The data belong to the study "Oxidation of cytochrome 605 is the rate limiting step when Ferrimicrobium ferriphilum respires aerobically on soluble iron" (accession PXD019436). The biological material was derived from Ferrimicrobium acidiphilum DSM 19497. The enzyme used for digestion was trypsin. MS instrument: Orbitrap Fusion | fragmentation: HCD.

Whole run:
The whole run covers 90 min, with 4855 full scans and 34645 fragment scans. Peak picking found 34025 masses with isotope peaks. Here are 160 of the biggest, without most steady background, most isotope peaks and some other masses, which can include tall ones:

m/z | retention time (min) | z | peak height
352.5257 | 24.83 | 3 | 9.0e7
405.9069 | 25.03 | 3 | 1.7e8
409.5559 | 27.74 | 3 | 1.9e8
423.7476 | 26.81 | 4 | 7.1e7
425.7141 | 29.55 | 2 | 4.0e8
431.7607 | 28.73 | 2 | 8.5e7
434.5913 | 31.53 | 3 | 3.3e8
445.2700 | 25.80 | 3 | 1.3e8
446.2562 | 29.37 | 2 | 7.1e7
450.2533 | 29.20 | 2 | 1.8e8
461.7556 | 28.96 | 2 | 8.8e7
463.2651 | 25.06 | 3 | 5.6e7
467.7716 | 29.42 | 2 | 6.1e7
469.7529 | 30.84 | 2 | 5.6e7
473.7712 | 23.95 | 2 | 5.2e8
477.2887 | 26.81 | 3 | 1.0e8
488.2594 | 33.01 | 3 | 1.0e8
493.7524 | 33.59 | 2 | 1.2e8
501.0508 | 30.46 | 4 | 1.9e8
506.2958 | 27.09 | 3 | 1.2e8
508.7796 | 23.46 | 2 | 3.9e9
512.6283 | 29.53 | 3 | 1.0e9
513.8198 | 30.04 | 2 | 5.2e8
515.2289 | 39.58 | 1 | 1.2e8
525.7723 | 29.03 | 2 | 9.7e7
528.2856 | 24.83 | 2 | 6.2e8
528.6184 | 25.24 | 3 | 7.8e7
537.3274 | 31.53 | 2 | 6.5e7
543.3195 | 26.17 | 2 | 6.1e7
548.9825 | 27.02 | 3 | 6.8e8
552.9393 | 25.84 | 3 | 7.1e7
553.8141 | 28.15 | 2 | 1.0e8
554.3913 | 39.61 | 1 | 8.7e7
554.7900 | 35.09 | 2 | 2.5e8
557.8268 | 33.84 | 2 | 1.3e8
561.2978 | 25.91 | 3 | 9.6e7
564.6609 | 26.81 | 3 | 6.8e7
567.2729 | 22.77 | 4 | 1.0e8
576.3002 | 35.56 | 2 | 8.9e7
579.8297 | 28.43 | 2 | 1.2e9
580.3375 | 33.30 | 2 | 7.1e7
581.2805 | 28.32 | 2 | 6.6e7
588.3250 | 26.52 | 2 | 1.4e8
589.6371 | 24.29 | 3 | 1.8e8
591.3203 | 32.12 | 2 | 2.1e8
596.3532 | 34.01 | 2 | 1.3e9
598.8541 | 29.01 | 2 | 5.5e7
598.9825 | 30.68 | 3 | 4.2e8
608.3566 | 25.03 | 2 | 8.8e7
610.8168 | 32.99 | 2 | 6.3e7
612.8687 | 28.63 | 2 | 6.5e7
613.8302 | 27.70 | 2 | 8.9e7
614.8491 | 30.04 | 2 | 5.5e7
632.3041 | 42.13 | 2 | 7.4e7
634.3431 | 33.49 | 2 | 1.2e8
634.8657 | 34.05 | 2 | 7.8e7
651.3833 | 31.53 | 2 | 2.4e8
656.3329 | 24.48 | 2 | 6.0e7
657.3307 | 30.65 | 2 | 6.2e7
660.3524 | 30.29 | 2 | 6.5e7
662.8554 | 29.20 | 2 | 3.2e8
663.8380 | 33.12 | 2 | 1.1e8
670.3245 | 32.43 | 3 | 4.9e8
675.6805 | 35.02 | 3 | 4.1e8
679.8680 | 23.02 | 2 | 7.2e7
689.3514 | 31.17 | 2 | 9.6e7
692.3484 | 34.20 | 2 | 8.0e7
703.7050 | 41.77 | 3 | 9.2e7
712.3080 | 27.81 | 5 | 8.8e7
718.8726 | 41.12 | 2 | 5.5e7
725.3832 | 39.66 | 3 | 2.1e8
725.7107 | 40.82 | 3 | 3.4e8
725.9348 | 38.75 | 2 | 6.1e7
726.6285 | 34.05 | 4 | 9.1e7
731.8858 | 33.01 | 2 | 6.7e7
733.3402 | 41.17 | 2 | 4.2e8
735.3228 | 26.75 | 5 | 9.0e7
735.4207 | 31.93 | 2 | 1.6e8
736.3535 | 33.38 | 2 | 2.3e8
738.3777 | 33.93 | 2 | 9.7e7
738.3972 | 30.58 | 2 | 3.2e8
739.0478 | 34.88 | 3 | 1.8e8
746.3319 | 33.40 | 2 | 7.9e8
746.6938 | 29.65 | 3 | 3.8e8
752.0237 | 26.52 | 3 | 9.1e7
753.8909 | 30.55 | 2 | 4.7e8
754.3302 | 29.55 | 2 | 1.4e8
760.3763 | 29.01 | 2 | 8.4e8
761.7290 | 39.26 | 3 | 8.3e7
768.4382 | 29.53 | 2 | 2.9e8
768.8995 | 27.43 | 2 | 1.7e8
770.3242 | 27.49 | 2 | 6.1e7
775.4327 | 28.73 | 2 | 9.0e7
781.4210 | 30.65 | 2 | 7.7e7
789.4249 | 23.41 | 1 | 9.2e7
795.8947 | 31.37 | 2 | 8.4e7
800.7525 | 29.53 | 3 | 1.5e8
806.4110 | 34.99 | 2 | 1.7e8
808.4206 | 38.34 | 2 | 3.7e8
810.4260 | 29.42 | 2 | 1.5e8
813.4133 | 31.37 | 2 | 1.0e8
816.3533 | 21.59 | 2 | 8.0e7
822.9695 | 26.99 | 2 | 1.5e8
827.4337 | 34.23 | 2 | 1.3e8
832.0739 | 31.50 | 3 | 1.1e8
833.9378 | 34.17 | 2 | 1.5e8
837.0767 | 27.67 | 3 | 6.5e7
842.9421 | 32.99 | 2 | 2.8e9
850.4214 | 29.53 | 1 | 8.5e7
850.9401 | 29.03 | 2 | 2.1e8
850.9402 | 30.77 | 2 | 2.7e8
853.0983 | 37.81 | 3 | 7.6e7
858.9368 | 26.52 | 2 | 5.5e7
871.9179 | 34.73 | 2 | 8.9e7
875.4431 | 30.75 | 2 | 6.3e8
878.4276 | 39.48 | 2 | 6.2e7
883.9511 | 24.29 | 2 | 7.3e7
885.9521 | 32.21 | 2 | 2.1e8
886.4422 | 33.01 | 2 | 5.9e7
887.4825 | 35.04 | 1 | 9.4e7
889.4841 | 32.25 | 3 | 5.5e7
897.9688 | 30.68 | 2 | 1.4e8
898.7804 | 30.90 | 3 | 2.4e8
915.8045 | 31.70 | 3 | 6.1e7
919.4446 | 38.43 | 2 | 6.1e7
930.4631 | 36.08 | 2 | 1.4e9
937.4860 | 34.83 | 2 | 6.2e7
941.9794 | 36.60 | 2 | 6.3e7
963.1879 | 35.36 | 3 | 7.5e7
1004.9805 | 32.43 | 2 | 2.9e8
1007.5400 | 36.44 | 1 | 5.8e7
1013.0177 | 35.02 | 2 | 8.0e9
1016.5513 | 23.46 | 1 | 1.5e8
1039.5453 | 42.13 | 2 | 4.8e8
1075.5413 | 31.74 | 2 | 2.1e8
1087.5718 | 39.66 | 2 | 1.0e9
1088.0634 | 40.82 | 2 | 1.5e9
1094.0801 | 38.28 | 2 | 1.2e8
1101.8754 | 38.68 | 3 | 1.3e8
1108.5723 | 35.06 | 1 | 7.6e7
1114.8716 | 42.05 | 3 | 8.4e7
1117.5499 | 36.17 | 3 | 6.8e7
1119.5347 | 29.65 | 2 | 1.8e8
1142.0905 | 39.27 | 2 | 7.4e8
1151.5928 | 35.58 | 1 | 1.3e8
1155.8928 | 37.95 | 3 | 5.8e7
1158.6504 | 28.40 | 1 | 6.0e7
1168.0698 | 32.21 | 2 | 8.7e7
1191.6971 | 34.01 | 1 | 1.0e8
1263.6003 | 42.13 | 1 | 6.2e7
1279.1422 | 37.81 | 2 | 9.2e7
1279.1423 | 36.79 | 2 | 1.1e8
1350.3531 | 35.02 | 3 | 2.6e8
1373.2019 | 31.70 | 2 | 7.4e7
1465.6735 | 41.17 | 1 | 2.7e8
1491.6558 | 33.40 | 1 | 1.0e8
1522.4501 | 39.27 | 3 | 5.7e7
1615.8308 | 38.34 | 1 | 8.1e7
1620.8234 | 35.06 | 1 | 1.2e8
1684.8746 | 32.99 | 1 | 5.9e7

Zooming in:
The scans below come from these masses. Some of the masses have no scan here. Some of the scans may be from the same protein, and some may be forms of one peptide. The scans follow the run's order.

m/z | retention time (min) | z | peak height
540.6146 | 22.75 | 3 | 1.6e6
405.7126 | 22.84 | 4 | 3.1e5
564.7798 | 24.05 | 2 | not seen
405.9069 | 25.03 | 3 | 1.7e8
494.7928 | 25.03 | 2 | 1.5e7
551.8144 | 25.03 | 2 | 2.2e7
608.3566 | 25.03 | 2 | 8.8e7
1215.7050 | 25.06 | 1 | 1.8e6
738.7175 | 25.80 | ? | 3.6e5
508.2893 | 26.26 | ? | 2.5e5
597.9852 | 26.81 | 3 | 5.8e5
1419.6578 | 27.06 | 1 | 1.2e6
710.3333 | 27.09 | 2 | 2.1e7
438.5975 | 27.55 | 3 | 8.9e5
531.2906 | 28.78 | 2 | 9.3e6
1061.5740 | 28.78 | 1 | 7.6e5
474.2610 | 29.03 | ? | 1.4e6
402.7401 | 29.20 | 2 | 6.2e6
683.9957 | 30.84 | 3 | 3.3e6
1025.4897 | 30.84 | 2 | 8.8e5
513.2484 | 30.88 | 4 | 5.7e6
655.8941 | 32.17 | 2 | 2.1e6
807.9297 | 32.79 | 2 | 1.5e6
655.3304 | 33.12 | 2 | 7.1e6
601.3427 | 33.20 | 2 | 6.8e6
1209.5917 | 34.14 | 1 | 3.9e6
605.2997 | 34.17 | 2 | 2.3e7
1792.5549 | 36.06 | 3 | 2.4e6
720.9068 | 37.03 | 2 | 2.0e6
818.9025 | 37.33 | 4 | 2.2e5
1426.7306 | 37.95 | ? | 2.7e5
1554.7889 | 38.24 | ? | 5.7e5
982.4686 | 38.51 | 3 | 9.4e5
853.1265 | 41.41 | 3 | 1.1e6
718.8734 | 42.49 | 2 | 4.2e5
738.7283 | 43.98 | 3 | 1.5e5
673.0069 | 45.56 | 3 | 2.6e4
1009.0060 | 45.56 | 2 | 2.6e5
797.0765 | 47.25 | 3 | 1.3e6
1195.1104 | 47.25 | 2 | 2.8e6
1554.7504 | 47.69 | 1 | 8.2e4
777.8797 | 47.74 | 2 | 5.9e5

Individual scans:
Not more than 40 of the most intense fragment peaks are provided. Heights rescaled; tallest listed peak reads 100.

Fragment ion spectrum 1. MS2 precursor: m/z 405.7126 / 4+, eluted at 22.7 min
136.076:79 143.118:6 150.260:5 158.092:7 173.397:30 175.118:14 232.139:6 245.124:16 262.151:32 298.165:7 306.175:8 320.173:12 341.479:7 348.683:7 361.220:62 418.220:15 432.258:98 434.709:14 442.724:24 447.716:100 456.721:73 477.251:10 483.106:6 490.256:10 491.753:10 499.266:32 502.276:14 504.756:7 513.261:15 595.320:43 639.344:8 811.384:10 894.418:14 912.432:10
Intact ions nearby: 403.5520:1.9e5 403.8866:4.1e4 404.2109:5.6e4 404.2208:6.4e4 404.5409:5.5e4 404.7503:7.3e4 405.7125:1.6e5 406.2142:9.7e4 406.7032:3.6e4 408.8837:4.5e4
Assigned peaks:
136.076: imm(Y)
158.092: y(1)-NH3
175.118: y(1)
245.124: y(2)-NH3
262.151: y(2)
298.165: y(5)++
320.173: b(5)++
348.683: b(6)++
361.220: y(3)
432.258: y(4)
447.716: b(8)-H2O++
456.721: b(8)++
502.276: b(4)
504.756: b(9)-NH3++
513.261: b(9)++
595.320: y(5)
639.344: b(5)
811.384: b(7)
894.418: b(8)-H2O
912.432: b(8)
Peptide call: RPTFHGDTIYAVSR [confident]
From: Bifunctional protein PaaZ (paaZ1, A0A0D8FY10)

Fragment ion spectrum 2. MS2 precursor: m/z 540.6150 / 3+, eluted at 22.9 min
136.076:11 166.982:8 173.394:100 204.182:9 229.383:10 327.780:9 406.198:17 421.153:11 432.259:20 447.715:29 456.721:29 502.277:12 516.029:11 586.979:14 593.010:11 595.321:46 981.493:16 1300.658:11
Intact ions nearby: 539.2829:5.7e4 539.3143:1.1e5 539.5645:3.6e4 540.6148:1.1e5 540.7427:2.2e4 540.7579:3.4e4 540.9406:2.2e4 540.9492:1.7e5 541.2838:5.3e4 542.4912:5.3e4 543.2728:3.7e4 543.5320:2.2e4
The same neutral mass as scan 1, in a different charge state and at about the same time. Shared peaks include scan 1's b(4), b(8)++, y(4) and y(5).
Assigned peaks:
136.076: imm(Y)
406.198: b(7)++
432.259: y(4)
447.715: b(8)-H2O++
456.721: b(8)++
502.277: b(4)
595.321: y(5)
981.493: y(9)
Peptide call: RPTFHGDTIYAVSR [probable]
From: Bifunctional protein PaaZ (paaZ1, A0A0D8FY10)

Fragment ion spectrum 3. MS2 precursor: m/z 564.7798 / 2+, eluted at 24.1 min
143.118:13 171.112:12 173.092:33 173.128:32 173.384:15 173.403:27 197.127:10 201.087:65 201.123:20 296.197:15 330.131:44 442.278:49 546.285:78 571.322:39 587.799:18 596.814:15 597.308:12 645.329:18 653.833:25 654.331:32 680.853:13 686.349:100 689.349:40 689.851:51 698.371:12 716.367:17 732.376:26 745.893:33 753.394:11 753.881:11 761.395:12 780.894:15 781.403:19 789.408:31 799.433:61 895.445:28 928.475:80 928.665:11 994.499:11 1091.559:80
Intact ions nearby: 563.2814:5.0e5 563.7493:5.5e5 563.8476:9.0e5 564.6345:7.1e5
Assigned peaks:
173.092: a(2)
201.087: b(2)
330.131: b(3)
442.278: y(4)
571.322: y(5)
686.349: y(6)
799.433: y(7)
928.475: y(8)
Peptide call: AEEIDEPLGR [confident]
From: 6-aminohexanoate-cyclic-dimer hydrolase (nylA1, A0A0D8FVF4)

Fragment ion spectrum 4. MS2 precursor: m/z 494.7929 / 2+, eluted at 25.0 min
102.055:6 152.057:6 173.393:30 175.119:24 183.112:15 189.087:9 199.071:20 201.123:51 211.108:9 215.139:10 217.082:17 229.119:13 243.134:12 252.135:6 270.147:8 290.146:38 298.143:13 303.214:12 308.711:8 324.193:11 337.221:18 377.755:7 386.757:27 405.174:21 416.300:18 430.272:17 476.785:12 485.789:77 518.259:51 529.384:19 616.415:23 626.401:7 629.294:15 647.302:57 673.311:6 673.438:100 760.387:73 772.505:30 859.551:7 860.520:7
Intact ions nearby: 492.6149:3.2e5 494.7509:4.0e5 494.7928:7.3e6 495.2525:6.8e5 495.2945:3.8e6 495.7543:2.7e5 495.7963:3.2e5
Assigned peaks:
102.055: a(1)
175.119: y(1)
183.112: int. SI-H2O
189.087: a(2)
199.071: b(2)-H2O
201.123: int. SI
217.082: b(2)
298.143: b(3)-H2O
303.214: y(2)
308.711: y(5)++
337.221: y(6)++
377.755: y(7)-H2O++
386.757: y(7)++
416.300: y(3)
430.272: y(8)++
485.789: p-H2O++
529.384: y(4)
616.415: y(5)
673.438: y(6)
772.505: y(7)
859.551: y(8)
Peptide call: ESVGSILKR [confident]
From: Glutathione transport system permease protein GsiC (gsiC1, A0A0D8FXV7)

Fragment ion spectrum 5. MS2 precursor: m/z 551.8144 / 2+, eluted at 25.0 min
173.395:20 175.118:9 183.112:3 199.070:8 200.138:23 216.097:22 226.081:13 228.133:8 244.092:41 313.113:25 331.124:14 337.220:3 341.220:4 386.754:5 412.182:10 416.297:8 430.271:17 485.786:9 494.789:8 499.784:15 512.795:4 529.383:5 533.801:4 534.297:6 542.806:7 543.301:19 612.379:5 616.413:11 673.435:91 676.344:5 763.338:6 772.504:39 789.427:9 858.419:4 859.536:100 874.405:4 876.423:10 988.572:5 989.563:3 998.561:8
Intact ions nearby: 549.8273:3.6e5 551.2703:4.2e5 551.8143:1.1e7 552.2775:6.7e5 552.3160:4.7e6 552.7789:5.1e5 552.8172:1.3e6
Against scan 4, this peptide measures about 114.04 Da heavier. The two peak together, so the shorter may have broken off the longer in the ion source. The peaks in common include scan 4's y(4), y(5), y(6), y(6)++, y(7), y(7)++, y(8) and y(8)++. Shifted by that mass: that scan's b(2) to 331.124 (b(3) here).
Assigned peaks:
175.118: y(1)
216.097: a(2)
226.081: b(2)-H2O
244.092: b(2)
313.113: b(3)-H2O
331.124: b(3)
337.220: y(6)++
386.754: y(7)++
412.182: b(4)-H2O
416.297: y(3)
430.271: y(8)++
485.786: y(9)-H2O++
494.789: y(9)++
529.383: y(4)
542.806: p-H2O++
543.301: p-NH3++
616.413: y(5)
673.435: y(6)
772.504: y(7)
859.536: y(8)
988.572: y(9)
Peptide call: NESVGSILKR [confident]
From: Glutathione transport system permease protein GsiC (gsiC1, A0A0D8FXV7)

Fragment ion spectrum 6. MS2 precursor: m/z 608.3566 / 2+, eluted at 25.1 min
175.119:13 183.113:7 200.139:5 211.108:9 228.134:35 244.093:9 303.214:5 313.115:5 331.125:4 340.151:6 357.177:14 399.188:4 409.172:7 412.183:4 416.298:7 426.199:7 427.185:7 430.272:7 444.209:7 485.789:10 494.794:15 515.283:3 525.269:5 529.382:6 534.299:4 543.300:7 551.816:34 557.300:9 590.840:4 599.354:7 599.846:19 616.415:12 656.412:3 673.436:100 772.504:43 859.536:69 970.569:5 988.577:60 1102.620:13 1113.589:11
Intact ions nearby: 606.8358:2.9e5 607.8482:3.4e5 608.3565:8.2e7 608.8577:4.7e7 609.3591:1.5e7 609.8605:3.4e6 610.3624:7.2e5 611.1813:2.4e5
Relative to scan 5, the neutral mass is about 113.08 Da heavier. The two peak together, so the shorter may have broken off the longer in the ion source. The peaks in common include that scan's y(4), y(5), y(6), y(7), y(8), y(8)++, y(9) and y(9)++. Shifted by that mass: scan 5's b(2) to 357.177 (b(3) here), b(3) to 444.209 (b(4) here).
Assigned peaks:
175.119: y(1)
200.139: a(2)
211.108: b(2)-NH3
228.134: b(2)
244.093: int. NE
303.214: y(2)
313.115: int. NES-H2O
331.125: int. NES
340.151: b(3)-NH3
357.177: b(3)
416.298: y(3)
426.199: b(4)-H2O
427.185: b(4)-NH3
430.272: y(8)++
444.209: b(4)
485.789: y(9)-H2O++
494.794: y(9)++
525.269: b(5)-H2O
529.382: y(4)
543.300: y(10)-NH3++
551.816: y(10)++
599.354: p-H2O++
599.846: p-NH3++
616.415: y(5)
656.412: y(6)-NH3
673.436: y(6)
772.504: y(7)
859.536: y(8)
970.569: y(9)-H2O
988.577: y(9)
1102.620: y(10)
Peptide call: LNESVGSILKR [confident]
From: Glutathione transport system permease protein GsiC (gsiC1, A0A0D8FXV7)

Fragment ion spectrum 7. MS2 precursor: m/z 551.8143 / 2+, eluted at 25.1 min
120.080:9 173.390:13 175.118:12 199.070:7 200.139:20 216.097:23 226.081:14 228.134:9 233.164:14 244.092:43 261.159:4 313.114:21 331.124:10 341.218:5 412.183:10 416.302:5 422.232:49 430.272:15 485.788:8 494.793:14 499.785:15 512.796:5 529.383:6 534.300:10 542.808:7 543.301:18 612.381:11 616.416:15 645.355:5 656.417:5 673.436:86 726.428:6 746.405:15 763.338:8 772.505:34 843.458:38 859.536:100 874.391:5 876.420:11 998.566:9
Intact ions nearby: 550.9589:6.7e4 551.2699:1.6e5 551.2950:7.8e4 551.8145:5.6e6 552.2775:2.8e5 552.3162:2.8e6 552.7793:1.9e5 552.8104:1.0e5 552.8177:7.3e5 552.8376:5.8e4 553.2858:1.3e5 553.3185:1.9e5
Assigned peaks: no ion series assigned
Peptide call: unknown

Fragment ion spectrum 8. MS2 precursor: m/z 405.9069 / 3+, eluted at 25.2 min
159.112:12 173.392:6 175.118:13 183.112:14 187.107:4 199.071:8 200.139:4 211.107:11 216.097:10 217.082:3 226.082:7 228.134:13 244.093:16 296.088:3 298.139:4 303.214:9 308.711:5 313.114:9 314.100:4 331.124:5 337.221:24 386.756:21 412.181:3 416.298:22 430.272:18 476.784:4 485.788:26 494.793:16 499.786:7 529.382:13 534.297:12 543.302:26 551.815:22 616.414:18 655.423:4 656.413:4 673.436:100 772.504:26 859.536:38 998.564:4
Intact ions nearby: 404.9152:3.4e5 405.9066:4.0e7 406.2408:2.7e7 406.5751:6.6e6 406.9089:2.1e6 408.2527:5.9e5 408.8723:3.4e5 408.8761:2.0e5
Same neutral mass as scan 6, at another charge and at about the same time. Shared peaks include scan 6's y(4), y(5), y(6), y(7), y(8), y(8)++, y(9)++ and y(10)++.
Assigned peaks:
159.112: int. SV-CO
175.118: y(1)
187.107: int. SV
199.071: int. ES-H2O
200.139: a(2)
211.107: b(2)-NH3
216.097: int. NE-CO
217.082: int. ES
226.082: int. NE-H2O
228.134: b(2)
244.093: int. NE
303.214: y(2)
308.711: y(5)++
313.114: int. NES-H2O
331.124: int. NES
337.221: y(6)++
386.756: y(7)++
416.298: y(3)
430.272: y(8)++
485.788: y(9)-H2O++
494.793: y(9)++
529.382: y(4)
543.302: y(10)-NH3++
551.815: y(10)++
616.414: y(5)
655.423: y(6)-H2O
656.413: y(6)-NH3
673.436: y(6)
772.504: y(7)
859.536: y(8)
Peptide call: LNESVGSILKR [confident]
From: Glutathione transport system permease protein GsiC (gsiC1, A0A0D8FXV7)

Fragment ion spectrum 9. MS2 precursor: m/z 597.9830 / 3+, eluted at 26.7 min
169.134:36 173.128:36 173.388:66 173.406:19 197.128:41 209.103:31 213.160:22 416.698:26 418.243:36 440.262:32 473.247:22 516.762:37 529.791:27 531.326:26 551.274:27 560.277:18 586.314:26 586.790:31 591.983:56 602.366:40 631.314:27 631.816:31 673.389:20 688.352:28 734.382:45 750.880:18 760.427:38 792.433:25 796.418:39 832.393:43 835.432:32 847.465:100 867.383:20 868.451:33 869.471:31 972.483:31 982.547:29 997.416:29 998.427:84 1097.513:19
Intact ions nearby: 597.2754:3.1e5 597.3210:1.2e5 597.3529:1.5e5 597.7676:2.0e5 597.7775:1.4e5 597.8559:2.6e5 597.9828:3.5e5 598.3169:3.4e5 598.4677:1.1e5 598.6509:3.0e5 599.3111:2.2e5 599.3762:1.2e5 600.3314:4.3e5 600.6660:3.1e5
Assigned peaks:
173.128: a(2)
416.698: b(7)++
418.243: y(4)
473.247: b(8)++
516.762: b(9)++
531.326: y(5)
551.274: b(10)-H2O++
560.277: b(10)++
586.790: b(11)-H2O++
591.983: p-H2O+++
602.366: y(6)
631.314: b(12)++
631.816: b(12)++ M+1
673.389: y(7)
760.427: y(8)
796.418: y(15)++
832.393: b(7)
847.465: y(9)
Peptide call: SIDHIEHLSSAALATAR [confident]
From: Imidazolonepropionase (hutI, A0A0D8FUI9)

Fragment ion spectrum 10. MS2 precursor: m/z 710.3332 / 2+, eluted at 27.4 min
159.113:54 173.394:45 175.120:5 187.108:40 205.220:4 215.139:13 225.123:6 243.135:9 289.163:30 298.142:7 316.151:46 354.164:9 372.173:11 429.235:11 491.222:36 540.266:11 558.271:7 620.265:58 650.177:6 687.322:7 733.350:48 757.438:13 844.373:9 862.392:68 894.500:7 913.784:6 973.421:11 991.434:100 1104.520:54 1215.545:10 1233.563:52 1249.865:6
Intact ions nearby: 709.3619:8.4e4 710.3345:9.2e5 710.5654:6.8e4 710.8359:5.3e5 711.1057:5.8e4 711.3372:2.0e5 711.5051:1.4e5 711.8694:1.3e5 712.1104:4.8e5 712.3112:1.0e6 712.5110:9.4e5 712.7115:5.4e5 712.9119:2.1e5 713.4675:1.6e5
Assigned peaks:
159.113: a(2)
175.120: y(1)
187.108: b(2)
215.139: int. EL-CO
225.123: int. EL-H2O
243.135: int. EL
289.163: y(2)
298.142: b(3)-H2O
316.151: b(3)
429.235: b(4)
491.222: y(4)
540.266: b(5)-H2O
620.265: y(5)
687.322: b(6)
733.350: y(6)
862.392: y(7)
973.421: y(8)-H2O
991.434: y(8)
1104.520: y(9)
1215.545: y(10)-H2O
1233.563: y(10)
Peptide call: SVELEEIESDNR [confident]
From: 6-aminohexanoate-cyclic-dimer hydrolase (nylA1, A0A0D8FVF4)

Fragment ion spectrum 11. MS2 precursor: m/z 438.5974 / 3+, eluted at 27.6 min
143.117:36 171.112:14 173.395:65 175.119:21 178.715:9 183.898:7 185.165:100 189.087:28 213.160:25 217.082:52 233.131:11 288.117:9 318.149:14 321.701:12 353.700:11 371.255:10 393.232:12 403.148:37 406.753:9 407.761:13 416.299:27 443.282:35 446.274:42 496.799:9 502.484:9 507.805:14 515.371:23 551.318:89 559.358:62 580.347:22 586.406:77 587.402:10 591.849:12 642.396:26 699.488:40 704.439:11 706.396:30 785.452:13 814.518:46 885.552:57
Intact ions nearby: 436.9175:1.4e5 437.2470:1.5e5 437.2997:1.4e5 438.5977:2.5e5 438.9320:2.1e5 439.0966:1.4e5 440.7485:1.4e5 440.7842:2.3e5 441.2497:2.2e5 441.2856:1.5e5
Assigned peaks:
143.117: int. AV-CO
171.112: int. AV
175.119: y(1)
185.165: a(2)
189.087: int. SE-CO
213.160: b(2)
217.082: int. SE
288.117: int. SEA
403.148: int. SEAD
407.761: y(7)++
416.299: y(3)
443.282: y(8)++
507.805: y(9)++
515.371: y(4)
551.318: y(10)++
586.406: y(5)
591.849: y(11)-H2O++
699.488: y(6)
814.518: y(7)
885.552: y(8)
Peptide call: LVSEADIAVLKR [confident]
From: Catalase-peroxidase (katG, A0A0D8FQQ1)

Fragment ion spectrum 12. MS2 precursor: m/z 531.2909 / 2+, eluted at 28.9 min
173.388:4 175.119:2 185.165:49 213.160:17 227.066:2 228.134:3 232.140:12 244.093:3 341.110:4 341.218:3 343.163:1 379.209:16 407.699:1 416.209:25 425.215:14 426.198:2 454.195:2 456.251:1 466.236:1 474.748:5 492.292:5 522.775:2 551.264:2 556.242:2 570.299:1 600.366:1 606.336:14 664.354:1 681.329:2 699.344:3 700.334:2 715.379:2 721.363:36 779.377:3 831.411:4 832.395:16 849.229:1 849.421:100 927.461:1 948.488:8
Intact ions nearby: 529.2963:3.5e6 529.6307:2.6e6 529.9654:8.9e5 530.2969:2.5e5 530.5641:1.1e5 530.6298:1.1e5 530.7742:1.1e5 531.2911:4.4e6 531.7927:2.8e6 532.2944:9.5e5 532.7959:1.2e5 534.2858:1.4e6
Assigned peaks:
175.119: y(1)
185.165: a(2)
213.160: b(2)
228.134: int. VQ
232.140: y(2)
244.093: int. QD
341.218: b(3)
343.163: int. VQD
379.209: y(3)
416.209: y(7)-H2O++
425.215: y(7)++
466.236: y(8)-NH3++
474.748: y(8)++
492.292: y(4)
522.775: p-NH3++
606.336: y(5)
721.363: y(6)
831.411: y(7)-H2O
832.395: y(7)-NH3
849.421: y(7)
948.488: y(8)
Peptide call: LVQDNLFGR [confident]
From: Peptidase M20 dimerisation domain-containing protein (FEAC_27960, A0A0D8FQP2)

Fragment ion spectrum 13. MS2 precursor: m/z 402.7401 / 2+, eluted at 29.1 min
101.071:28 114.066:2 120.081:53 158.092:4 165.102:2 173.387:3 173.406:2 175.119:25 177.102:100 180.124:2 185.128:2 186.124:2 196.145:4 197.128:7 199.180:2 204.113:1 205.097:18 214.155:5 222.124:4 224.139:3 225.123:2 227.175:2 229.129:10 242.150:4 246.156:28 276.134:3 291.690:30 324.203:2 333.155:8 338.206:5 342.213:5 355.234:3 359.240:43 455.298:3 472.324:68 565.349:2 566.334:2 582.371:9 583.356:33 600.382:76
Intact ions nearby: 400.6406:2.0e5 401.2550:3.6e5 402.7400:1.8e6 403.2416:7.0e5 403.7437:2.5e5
Assigned peaks:
101.071: imm(Q)
120.081: imm(F)
158.092: y(1)-NH3
175.119: y(1)
177.102: a(2)
185.128: int. LA
199.180: int. LL-CO
205.097: b(2)
214.155: int. QL-CO
227.175: int. LL
229.129: y(2)-NH3
242.150: int. QL
246.156: y(2)
276.134: int. FQ
333.155: b(3)
342.213: y(3)-NH3
355.234: int. QLL
359.240: y(3)
455.298: y(4)-NH3
472.324: y(4)
583.356: y(5)-NH3
600.382: y(5)
Peptide call: GFQLLAR [confident]
From: Putative glycine dehydrogenase (Decarboxylating) subunit 1 (gcvPA, A0A0D8FYA5)

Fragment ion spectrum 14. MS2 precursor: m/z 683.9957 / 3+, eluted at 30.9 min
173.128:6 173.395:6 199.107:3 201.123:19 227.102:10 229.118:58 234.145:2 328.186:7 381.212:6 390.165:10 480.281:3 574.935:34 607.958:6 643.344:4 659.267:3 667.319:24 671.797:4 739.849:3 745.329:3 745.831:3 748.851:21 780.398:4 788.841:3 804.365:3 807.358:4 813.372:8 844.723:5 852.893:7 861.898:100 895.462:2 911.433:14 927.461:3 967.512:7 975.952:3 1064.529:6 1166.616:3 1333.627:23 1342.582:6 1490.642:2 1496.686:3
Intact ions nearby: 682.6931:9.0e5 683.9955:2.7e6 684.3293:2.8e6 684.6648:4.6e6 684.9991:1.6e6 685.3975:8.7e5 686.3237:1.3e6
Assigned peaks:
199.107: int. PE-CO
201.123: a(2)
227.102: int. PE
229.118: b(2)
234.145: y(2)
328.186: b(3)
381.212: y(3)
390.165: int. PEY
480.281: y(4)
574.935: y(14)+++
607.958: y(15)+++
643.344: y(5)
659.267: int. PEYPGD
667.319: y(11)++
739.849: y(12)-H2O++
748.851: y(12)++
780.398: y(6)
804.365: y(13)-H2O++
813.372: y(13)++
852.893: y(14)-H2O++
861.898: y(14)++
911.433: y(15)++
975.952: y(16)++
1064.529: y(8)
1333.627: y(11)
1496.686: y(12)
Peptide call: VEVPEYPGDHFHYVFSK [confident]
From: Malyl-CoA lyase (mcl1, A0A0D8FWP4)

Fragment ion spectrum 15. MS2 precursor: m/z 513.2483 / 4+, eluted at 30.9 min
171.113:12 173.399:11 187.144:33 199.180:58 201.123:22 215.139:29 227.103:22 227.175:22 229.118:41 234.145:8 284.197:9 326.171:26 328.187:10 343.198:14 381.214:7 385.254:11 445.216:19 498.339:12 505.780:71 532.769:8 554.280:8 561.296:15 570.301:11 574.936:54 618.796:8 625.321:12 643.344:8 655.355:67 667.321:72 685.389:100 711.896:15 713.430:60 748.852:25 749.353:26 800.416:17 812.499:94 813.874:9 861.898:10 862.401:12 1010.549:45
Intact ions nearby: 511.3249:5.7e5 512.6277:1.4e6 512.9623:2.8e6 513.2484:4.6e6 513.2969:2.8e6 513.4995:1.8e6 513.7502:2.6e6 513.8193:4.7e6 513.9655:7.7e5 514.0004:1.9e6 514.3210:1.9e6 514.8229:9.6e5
Same neutral mass as scan 14, in a different charge state and at about the same time. Recurring here: scan 14's b(3), y(2), y(3), y(5), y(11)++, y(12)++, y(14)++ and y(14)+++.
Assigned peaks:
201.123: a(2)
229.118: b(2)
234.145: y(2)
326.171: int. EVP
328.187: b(3)
381.214: y(3)
445.216: y(11)+++
532.769: y(8)++
554.280: b(5)
574.936: y(14)+++
618.796: y(10)++
643.344: y(5)
667.321: y(11)++
748.852: y(12)++
749.353: y(12)++ M+1
861.898: y(14)++
862.401: y(14)++ M+1
Peptide call: VEVPEYPGDHFHYVFSK [confident]
From: Malyl-CoA lyase (mcl1, A0A0D8FWP4)

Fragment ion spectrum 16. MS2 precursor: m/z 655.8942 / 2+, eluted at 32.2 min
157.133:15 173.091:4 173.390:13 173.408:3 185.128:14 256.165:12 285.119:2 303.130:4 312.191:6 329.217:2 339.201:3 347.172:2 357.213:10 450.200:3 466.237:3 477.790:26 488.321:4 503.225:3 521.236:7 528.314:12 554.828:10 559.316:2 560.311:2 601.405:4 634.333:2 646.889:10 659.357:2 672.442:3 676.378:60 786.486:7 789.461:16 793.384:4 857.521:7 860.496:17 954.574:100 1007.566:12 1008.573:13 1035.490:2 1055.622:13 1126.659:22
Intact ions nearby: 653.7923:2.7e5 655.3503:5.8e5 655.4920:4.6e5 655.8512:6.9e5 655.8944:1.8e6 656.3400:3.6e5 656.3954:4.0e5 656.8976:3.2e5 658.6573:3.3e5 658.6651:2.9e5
Assigned peaks:
157.133: a(2)
173.091: int. AT
185.128: b(2)
256.165: b(3)
329.217: a(4)
339.201: b(4)-H2O
357.213: b(4)
477.790: y(9)++
488.321: y(4)
528.314: y(10)++
554.828: y(11)-H2O++
601.405: y(5)
646.889: p-H2O++
672.442: y(6)
786.486: y(7)
857.521: y(8)
954.574: y(9)
1055.622: y(10)
1126.659: y(11)
Peptide call: AIATPANAITVLR [confident]
From: Putative CDP-diacylglycerol--glycerol-3-phosphate 3-phosphatidyl-transferase 2 (pgsA2, A0A0D8FWR8)

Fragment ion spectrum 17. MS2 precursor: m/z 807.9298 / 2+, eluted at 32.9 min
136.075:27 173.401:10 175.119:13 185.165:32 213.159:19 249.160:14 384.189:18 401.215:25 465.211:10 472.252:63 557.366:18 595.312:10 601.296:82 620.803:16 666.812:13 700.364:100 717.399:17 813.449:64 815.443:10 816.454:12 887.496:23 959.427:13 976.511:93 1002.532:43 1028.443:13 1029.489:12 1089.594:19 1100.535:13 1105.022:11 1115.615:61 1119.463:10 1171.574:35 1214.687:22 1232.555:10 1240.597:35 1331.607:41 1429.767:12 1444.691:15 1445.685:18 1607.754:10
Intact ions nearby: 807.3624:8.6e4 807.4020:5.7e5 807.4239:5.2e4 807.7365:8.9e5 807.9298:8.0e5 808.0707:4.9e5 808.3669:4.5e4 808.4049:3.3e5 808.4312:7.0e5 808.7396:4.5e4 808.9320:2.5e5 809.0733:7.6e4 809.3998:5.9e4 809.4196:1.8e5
Assigned peaks:
557.366: y(5)
595.312: b(7)-H2O
700.364: y(6)-NH3
717.399: y(6)
816.454: y(7)
887.496: y(8)
1002.532: y(9)
1115.615: y(10)
1214.687: y(11)
1429.767: y(14)
Peptide call: GQGGTVIDAVC[+57.0215]PLVTK [confident]
From: 4-hydroxy-3-methylbut-2-enyl diphosphate reductase (ispH, A0A0D8FRX4)

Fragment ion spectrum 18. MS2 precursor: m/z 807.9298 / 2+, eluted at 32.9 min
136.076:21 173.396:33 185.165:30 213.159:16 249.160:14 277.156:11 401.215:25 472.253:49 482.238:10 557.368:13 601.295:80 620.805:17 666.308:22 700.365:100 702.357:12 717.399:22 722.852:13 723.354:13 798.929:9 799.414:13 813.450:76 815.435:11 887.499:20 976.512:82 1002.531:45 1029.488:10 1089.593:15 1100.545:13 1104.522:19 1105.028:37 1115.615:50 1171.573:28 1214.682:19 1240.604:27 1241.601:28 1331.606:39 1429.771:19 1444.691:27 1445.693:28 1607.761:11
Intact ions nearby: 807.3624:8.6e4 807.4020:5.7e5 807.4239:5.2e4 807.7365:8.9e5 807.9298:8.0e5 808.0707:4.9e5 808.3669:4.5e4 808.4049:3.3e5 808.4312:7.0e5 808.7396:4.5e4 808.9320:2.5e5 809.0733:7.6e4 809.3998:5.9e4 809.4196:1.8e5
The same precursor as scan 17 and at about the same time. The peaks in common include that scan's y(5), y(6), y(8), y(9), y(10), y(11) and y(14).
Assigned peaks:
482.238: b(6)-H2O
557.368: y(5)
700.365: y(6)-NH3
717.399: y(6)
798.929: p-H2O++
799.414: p-NH3++
887.499: y(8)
1002.531: y(9)
1115.615: y(10)
1214.682: y(11)
1429.771: y(14)
Peptide call: GQGGTVIDAVC[+57.0215]PLVTK [probable]
From: 4-hydroxy-3-methylbut-2-enyl diphosphate reductase (ispH, A0A0D8FRX4)

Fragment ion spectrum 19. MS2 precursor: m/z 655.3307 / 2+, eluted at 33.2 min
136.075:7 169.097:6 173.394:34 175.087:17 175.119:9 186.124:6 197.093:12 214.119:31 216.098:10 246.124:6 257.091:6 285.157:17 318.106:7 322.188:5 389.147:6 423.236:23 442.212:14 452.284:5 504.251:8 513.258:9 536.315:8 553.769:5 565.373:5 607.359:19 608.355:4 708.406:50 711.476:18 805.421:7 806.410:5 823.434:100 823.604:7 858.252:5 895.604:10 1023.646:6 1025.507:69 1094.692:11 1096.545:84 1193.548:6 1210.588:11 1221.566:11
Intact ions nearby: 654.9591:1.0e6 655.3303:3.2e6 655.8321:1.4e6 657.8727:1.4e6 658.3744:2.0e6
Assigned peaks:
175.119: y(1)
186.124: a(2)
197.093: b(2)-NH3
214.119: b(2)
285.157: b(3)
322.188: y(2)
389.147: int. AW[+15.9949]D
423.236: y(3)
504.251: y(8)-H2O++
513.258: y(8)++
607.359: y(5)
708.406: y(6)
805.421: y(7)-H2O
806.410: y(7)-NH3
823.434: y(7)
1025.507: y(8)
1096.545: y(9)
1210.588: y(10)
Peptide call: VNAW[+15.9949]DTALTFR [probable]
From: Malyl-CoA lyase (mcl1, A0A0D8FWP4)

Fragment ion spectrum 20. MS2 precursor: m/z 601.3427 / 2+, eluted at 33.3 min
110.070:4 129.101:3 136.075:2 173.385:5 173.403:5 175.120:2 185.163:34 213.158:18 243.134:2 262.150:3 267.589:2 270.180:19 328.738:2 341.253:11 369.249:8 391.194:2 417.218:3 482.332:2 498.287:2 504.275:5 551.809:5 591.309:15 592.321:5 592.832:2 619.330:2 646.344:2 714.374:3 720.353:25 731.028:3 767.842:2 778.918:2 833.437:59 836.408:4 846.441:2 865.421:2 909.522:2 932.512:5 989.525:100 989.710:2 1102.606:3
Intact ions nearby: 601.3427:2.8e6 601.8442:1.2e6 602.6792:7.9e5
Assigned peaks:
175.120: y(1)
185.163: a(2)
213.158: b(2)
243.134: int. LE
262.150: y(2)
270.180: b(3)
341.253: a(4)
369.249: b(4)
391.194: y(3)
417.218: y(7)++
482.332: b(5)
504.275: y(4)
551.809: y(10)++
591.309: y(5)
592.832: p-NH3++
720.353: y(6)
833.437: y(7)
932.512: y(8)
989.525: y(9)
1102.606: y(10)
Peptide call: VIGVLESIQ[+0.9840]SR [confident]
From: Catalase-peroxidase (katG, A0A0D8FQQ1)

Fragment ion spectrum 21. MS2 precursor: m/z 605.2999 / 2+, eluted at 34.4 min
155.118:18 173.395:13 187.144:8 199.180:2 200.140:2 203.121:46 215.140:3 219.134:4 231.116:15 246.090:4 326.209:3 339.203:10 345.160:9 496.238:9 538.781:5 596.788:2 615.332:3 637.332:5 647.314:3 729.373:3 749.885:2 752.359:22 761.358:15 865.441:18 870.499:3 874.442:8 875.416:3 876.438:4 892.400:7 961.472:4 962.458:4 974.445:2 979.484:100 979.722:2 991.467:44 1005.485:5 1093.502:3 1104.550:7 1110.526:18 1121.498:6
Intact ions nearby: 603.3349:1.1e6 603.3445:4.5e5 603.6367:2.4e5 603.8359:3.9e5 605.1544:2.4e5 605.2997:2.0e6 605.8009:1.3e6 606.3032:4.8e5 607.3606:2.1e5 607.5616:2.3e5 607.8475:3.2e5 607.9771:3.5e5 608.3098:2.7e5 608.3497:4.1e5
Assigned peaks:
203.121: a(2)
219.134: y(2)
231.116: b(2)
246.090: int. MN
345.160: b(3)
496.238: b(8)++
596.788: p-NH3++
637.332: y(5)
729.373: b(6)
752.359: y(6)
865.441: y(7)
876.438: b(7)
961.472: y(8)-H2O
962.458: y(8)-NH3
974.445: b(8)-NH3
979.484: y(8)
991.467: b(8)
1093.502: y(9)-NH3
1104.550: b(9)
1110.526: y(9)
Peptide call: VMNLDRFDLS [confident]
From: Catalase-peroxidase (katG, A0A0D8FQQ1)

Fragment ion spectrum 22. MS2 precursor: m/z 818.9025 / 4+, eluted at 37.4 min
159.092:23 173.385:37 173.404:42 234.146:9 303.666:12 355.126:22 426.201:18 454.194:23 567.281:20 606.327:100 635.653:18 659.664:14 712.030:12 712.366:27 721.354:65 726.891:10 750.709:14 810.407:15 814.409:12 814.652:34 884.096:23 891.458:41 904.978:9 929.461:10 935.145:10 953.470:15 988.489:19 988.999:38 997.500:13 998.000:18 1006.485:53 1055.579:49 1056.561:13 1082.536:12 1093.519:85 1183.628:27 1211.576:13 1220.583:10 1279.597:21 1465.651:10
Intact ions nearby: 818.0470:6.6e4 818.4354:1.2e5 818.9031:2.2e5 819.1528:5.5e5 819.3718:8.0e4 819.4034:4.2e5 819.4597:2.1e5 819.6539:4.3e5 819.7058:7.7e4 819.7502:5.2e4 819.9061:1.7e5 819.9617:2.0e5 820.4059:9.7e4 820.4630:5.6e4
Assigned peaks:
159.092: imm(W)
234.146: y(2)
303.666: y(5)++
355.126: b(4)-NH3
454.194: b(5)-NH3
567.281: b(6)-NH3
606.327: y(5)
721.354: y(6)
814.409: p-H2O++++
814.652: p-NH3++++
891.458: y(8)
953.470: b(18)-NH3++
988.489: y(9)-H2O
988.999: b(19)-NH3++
997.500: b(19)++
998.000: b(19)++ M+1
1006.485: y(9)
1093.519: y(10)
1211.576: b(23)-NH3++
1279.597: y(11)
1465.651: y(13)
Peptide call: QGDAVLLYGHLDKQPATDAWSDGLDPFQSK [probable]
From: Peptidase M20 dimerisation domain-containing protein (FEAC_27960, A0A0D8FQP2)

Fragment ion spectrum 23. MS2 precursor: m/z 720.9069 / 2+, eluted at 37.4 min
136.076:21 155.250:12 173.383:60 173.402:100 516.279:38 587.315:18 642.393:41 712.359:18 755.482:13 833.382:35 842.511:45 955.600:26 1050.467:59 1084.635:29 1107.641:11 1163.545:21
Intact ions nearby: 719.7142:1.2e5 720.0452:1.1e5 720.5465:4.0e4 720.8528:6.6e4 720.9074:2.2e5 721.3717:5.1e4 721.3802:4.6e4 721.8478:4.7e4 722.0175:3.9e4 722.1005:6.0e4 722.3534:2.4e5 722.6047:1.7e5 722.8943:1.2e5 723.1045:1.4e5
Assigned peaks:
642.393: y(6)
755.482: y(7)
842.511: y(8)
955.600: y(9)
1084.635: y(10)
Peptide call: AGEVELSLPVLASR [probable]
From: Pca regulon regulatory protein (pcaR, A0A0D8FTL4)

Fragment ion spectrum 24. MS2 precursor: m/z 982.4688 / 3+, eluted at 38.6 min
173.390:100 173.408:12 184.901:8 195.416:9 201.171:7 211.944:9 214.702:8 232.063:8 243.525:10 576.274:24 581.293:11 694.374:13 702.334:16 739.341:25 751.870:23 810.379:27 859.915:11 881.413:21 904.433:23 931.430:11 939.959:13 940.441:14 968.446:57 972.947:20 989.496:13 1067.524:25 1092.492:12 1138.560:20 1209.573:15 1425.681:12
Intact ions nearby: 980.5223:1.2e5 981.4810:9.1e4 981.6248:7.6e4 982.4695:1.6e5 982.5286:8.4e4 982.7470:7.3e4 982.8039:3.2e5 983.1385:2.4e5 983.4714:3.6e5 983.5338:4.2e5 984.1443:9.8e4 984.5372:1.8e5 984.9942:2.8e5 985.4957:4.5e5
Assigned peaks:
576.274: y(6)
581.293: b(5)
694.374: b(6)
702.334: b(13)-H2O++
739.341: y(7)
751.870: b(14)-H2O++
810.379: y(8)
859.915: b(16)-H2O++
881.413: y(9)
904.433: b(17)++
931.430: b(18)-NH3++
939.959: b(18)++
968.446: y(10)
989.496: b(19)++
1067.524: y(11)
1092.492: b(10)
1138.560: y(12)
1209.573: y(13)
1425.681: y(15)
Peptide call: NHMVVLPDADVETVSEAAVSAAYGSAGER [probable]
From: methylmalonate-semialdehyde dehydrogenase (CoA acylating) (bauC, A0A0D8FXH6)

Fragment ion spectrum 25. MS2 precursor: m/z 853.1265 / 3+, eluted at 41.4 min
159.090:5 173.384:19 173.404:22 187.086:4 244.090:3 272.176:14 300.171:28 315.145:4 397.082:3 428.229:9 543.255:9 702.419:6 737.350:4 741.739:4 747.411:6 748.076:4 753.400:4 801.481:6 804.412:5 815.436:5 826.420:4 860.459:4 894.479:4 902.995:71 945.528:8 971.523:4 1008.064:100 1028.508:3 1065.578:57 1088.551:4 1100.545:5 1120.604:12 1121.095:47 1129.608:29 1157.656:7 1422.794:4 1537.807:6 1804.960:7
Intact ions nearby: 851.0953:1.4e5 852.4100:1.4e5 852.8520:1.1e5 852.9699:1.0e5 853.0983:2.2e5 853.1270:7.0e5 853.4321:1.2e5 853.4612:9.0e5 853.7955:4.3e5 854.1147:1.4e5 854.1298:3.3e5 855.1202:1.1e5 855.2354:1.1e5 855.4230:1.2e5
Assigned peaks:
159.090: imm(W)
272.176: a(2)
300.171: b(2)
315.145: int. WQ
428.229: b(3)
543.255: b(4)
753.400: b(6)
815.436: y(22)+++
894.479: y(17)-NH3++
902.995: y(17)++
945.528: y(9)
1008.064: y(19)++
1065.578: y(20)++
1120.604: y(21)-H2O++
1121.095: y(21)-NH3++
1129.608: y(21)++
1422.794: y(13)
1537.807: y(14)
1804.960: y(17)
Peptide call: IWQDPIPAVDHQLVSEADIAVLK [probable]
From: Catalase-peroxidase (katG, A0A0D8FQQ1)

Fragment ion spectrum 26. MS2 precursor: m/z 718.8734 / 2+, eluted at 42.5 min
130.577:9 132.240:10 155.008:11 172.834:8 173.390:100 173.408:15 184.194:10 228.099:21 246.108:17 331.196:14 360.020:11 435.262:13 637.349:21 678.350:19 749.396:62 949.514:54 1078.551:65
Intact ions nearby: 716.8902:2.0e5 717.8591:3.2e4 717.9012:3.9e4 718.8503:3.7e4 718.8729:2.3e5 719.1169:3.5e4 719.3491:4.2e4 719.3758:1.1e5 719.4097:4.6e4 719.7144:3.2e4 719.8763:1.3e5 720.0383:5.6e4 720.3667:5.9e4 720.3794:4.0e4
Assigned peaks:
228.099: b(3)-H2O
246.108: b(3)
678.350: y(5)
749.396: y(6)
949.514: y(8)
1078.551: y(9)
Peptide call: SSAIESLAQDFIR [probable]
From: Glutathione transport system permease protein GsiC (gsiC1, A0A0D8FXV7)

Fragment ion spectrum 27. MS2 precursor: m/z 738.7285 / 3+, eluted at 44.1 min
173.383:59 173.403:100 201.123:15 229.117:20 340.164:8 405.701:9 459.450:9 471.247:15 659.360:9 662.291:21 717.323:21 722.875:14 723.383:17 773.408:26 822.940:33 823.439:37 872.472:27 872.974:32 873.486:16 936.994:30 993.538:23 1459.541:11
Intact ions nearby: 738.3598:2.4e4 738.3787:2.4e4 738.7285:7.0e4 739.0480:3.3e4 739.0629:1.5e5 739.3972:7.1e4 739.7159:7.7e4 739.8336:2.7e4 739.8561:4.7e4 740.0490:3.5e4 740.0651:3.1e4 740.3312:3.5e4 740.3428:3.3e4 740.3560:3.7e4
Assigned peaks:
201.123: a(2)
229.117: b(2)
471.247: b(4)
722.875: y(13)++
723.383: y(13)++ M+1
773.408: y(14)++
822.940: y(15)++
823.439: y(15)++ M+1
872.472: y(16)++
872.974: y(16)++ M+1
936.994: y(17)++
993.538: y(18)++
Peptide call: DILEVVTGAGERLDEIM[+15.9949]LPK [probable]
From: Malyl-CoA lyase (mcl1, A0A0D8FWP4)

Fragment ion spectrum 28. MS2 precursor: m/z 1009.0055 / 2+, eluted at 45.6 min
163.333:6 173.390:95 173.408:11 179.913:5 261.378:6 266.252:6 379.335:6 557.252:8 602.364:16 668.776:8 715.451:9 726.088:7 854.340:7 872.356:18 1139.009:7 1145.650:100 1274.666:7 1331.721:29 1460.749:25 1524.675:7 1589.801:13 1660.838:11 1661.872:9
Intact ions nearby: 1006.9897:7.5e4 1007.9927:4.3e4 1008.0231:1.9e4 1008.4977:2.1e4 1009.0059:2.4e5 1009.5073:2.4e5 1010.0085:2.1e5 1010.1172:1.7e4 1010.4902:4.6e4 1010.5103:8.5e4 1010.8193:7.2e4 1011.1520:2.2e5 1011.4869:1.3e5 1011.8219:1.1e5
Assigned peaks:
557.252: b(6)
602.364: y(6)
715.451: y(7)
854.340: b(9)-H2O
872.356: b(9)
1145.650: y(10)
1274.666: y(11)
1331.721: y(12)
1460.749: y(13)
1589.801: y(14)
1660.838: y(15)
Peptide call: DLGAAQ[+0.9840]EGEPFWLGSAVLR [probable]
From: 6-aminohexanoate-cyclic-dimer hydrolase (nylA1, A0A0D8FVF4)

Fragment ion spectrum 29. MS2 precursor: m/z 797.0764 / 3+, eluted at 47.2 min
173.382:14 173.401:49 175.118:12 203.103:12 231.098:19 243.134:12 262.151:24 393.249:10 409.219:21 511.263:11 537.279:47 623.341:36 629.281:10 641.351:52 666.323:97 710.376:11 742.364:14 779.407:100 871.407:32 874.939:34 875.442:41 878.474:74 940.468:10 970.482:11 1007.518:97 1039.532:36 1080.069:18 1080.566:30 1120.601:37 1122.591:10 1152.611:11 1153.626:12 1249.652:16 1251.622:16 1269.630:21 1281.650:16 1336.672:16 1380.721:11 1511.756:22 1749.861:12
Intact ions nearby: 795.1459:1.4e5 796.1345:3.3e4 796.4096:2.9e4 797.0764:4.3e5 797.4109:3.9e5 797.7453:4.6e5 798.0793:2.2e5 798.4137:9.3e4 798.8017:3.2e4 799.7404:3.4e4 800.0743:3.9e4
Assigned peaks:
175.118: y(1)
203.103: a(2)
231.098: b(2)
243.134: int. EI
262.151: y(2)
409.219: y(3)
537.279: y(4)
623.341: b(6)-H2O
629.281: int. PSDLSE
641.351: b(6)
666.323: y(5)
779.407: y(6)
874.939: y(15)++
875.442: y(15)++ M+1
878.474: y(7)
940.468: b(9)
1007.518: y(8)
1080.069: y(19)++
1080.566: y(19)++ M+1
1120.601: y(9)
1249.652: y(10)
1251.622: b(12)-H2O
1269.630: b(12)
1336.672: y(11)
1511.756: b(14)
Peptide call: TEPLSLPSDLSEIEVLEQFSR [confident]
From: Putative glycine dehydrogenase (Decarboxylating) subunit 1 (gcvPA, A0A0D8FYA5)

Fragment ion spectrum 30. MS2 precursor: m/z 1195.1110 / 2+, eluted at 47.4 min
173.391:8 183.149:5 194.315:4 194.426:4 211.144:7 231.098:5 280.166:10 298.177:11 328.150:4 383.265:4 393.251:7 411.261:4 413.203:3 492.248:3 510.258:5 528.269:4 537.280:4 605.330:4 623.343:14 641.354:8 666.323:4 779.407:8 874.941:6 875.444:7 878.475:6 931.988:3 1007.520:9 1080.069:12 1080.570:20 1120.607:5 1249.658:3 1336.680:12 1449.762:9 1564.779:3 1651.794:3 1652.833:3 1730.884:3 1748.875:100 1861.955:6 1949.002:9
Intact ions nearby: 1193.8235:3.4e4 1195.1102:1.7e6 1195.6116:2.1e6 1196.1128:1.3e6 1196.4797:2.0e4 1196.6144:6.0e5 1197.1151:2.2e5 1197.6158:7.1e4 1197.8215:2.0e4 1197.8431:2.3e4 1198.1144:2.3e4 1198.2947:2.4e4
The same neutral mass as scan 29, in a different charge state and at about the same time. Recurring here: scan 29's y(5), y(6), y(7), y(8), y(9), y(11), y(15)++ and y(19)++.
Assigned peaks:
183.149: int. PL-CO
211.144: int. PL
231.098: b(2)
280.166: int. PLS-H2O
298.177: int. PLS
328.150: b(3)
411.261: int. PLSL
413.203: int. LPSD
510.258: b(5)-H2O
528.269: b(5)
537.280: y(4)
623.343: b(6)-H2O
641.354: b(6)
666.323: y(5)
779.407: y(6)
874.941: y(15)++
875.444: y(15)++ M+1
878.475: y(7)
1007.520: y(8)
1080.069: y(19)++
1080.570: y(19)++ M+1
1120.607: y(9)
1336.680: y(11)
1449.762: y(12)
1564.779: y(13)
1748.875: y(15)
1861.955: y(16)
1949.002: y(17)
Peptide call: TEPLSLPSDLSEIEVLEQFSR [confident]
From: Putative glycine dehydrogenase (Decarboxylating) subunit 1 (gcvPA, A0A0D8FYA5)

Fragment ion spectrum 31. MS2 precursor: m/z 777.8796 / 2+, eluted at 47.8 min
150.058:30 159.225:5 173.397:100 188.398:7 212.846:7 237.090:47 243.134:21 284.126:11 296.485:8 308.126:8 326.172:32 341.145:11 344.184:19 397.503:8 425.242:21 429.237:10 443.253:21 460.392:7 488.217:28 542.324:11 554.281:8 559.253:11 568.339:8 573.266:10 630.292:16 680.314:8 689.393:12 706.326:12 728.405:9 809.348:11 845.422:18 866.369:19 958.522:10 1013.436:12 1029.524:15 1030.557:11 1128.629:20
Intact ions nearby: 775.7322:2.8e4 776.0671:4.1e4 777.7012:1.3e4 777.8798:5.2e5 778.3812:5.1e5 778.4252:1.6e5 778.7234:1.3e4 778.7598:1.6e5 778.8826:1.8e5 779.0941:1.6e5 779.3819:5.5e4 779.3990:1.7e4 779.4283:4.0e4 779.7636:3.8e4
Assigned peaks:
150.058: y(1)
237.090: y(2)
243.134: b(2)
284.126: int. PAD
308.126: y(3)
326.172: b(3)-H2O
341.145: int. GPAD
344.184: b(3)
425.242: b(4)-H2O
429.237: int. ETVV
443.253: b(4)
542.324: b(5)
573.266: int. PADFAA
689.393: b(6)
728.405: b(7)-H2O
809.348: y(8)
866.369: y(9)
1013.436: y(10)
1029.524: b(10)
Peptide call: IETVVFGPADFAASM [confident]
From: Malyl-CoA lyase (mcl1, A0A0D8FWP4)

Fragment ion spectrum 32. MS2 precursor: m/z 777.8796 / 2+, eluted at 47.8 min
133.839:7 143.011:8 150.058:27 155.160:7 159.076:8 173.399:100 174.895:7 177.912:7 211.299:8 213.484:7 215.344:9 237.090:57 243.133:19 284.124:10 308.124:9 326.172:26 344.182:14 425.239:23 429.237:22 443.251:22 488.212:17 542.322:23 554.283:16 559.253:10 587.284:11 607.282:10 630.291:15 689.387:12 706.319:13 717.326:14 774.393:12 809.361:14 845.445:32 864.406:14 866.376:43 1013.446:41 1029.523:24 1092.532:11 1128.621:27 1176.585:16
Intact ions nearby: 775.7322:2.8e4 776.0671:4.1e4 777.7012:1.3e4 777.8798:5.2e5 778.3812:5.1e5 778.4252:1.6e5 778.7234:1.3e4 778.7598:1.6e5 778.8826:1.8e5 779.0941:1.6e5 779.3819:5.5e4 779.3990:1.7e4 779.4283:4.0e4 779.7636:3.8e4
Same precursor as scan 31 and at about the same time. The peaks in common include scan 31's b(6), b(10), y(1), y(2), y(3), y(8), y(9) and y(10).
Assigned peaks:
150.058: y(1)
159.076: int. AS
237.090: y(2)
243.133: b(2)
284.124: int. PAD
308.124: y(3)
326.172: b(3)-H2O
344.182: b(3)
425.239: b(4)-H2O
429.237: int. ETVV
443.251: b(4)
542.322: b(5)
689.387: b(6)
809.361: y(8)
866.376: y(9)
1013.446: y(10)
1029.523: b(10)
1176.585: b(11)
Peptide call: IETVVFGPADFAASM [confident]
From: Malyl-CoA lyase (mcl1, A0A0D8FWP4)

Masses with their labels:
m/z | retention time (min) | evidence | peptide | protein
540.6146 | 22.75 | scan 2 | RPTFHGDTIYAVSR | paaZ1
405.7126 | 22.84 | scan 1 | RPTFHGDTIYAVSR | paaZ1
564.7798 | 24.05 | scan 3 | AEEIDEPLGR | nylA1
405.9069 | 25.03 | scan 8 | LNESVGSILKR | gsiC1
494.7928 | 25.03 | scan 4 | ESVGSILKR | gsiC1
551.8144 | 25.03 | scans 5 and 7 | NESVGSILKR | gsiC1
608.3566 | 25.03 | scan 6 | LNESVGSILKR | gsiC1
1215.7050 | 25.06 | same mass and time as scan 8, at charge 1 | LNESVGSILKR | gsiC1
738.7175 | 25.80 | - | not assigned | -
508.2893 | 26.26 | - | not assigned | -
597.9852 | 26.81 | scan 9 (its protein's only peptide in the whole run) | SIDHIEHLSSAALATAR | hutI (rests on one peptide)
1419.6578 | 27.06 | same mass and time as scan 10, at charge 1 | SVELEEIESDNR | nylA1
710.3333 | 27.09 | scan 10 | SVELEEIESDNR | nylA1
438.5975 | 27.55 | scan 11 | LVSEADIAVLKR | katG
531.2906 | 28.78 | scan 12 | LVQDNLFGR | Peptidase M20 dimerisation domain-containing protein (A0A0D8FQP2)
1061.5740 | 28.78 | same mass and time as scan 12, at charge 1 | LVQDNLFGR | Peptidase M20 dimerisation domain-containing protein (A0A0D8FQP2)
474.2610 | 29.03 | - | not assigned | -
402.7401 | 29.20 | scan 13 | GFQLLAR | gcvPA
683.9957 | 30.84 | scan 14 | VEVPEYPGDHFHYVFSK | mcl1
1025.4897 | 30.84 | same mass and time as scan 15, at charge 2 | VEVPEYPGDHFHYVFSK | mcl1
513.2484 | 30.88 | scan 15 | VEVPEYPGDHFHYVFSK | mcl1
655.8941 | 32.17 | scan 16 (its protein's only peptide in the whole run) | AIATPANAITVLR | pgsA2 (rests on one peptide)
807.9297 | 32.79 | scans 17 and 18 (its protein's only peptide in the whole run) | GQGGTVIDAVC[+57.0215]PLVTK | ispH (rests on one peptide)
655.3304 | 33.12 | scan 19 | VNAW[+15.9949]DTALTFR | mcl1
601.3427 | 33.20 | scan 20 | VIGVLESIQ[+0.9840]SR | katG
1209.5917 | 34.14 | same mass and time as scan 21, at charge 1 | VMNLDRFDLS | katG
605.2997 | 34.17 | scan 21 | VMNLDRFDLS | katG
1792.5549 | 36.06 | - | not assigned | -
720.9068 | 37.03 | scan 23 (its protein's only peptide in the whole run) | AGEVELSLPVLASR | pcaR (rests on one peptide)
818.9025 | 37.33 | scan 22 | QGDAVLLYGHLDKQPATDAWSDGLDPFQSK | Peptidase M20 dimerisation domain-containing protein (A0A0D8FQP2)
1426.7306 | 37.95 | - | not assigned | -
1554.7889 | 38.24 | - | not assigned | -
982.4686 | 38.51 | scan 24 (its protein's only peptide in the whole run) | NHMVVLPDADVETVSEAAVSAAYGSAGER | bauC (rests on one peptide)
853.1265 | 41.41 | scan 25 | IWQDPIPAVDHQLVSEADIAVLK | katG
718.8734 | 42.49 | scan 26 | SSAIESLAQDFIR | gsiC1
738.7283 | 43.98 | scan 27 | DILEVVTGAGERLDEIM[+15.9949]LPK | mcl1
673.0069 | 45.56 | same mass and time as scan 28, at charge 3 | DLGAAQ[+0.9840]EGEPFWLGSAVLR | nylA1
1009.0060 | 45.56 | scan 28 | DLGAAQ[+0.9840]EGEPFWLGSAVLR | nylA1
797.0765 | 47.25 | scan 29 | TEPLSLPSDLSEIEVLEQFSR | gcvPA
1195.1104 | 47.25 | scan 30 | TEPLSLPSDLSEIEVLEQFSR | gcvPA
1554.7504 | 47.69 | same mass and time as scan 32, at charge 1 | IETVVFGPADFAASM | mcl1
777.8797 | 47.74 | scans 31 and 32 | IETVVFGPADFAASM | mcl1

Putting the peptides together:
- Scans 3, 10 and 28: 3 peptides of 6-aminohexanoate-cyclic-dimer hydrolase (nylA1, A0A0D8FVF4). These scans cover residues 73-91, 246-255 and 332-343 of its 482 residues.
- Scans 4, 5, 6, 8 and 26: 4 peptides of Glutathione transport system permease protein GsiC (gsiC1, A0A0D8FXV7). These scans cover residues 83-93 and 203-215 of its 314 residues.
- Scans 11, 20, 21 and 25: 4 peptides of Catalase-peroxidase (katG, A0A0D8FQQ1). These scans cover residues 430-453, 509-519 and 724-733 of its 733 residues.
- Scans 12 and 22: 2 peptides of Peptidase M20 dimerisation domain-containing protein (FEAC_27960, A0A0D8FQP2). These scans cover residues 87-125 of its 468 residues.
- Scans 13, 29 and 30: 2 peptides of Putative glycine dehydrogenase (Decarboxylating) subunit 1 (gcvPA, A0A0D8FYA5). These scans cover residues 38-58 and 350-356 of its 443 residues.
- Scans 14, 15, 19, 27, 31 and 32: 4 peptides of Malyl-CoA lyase (mcl1, A0A0D8FWP4). These scans cover residues 73-103, 156-170 and 179-195 of its 313 residues.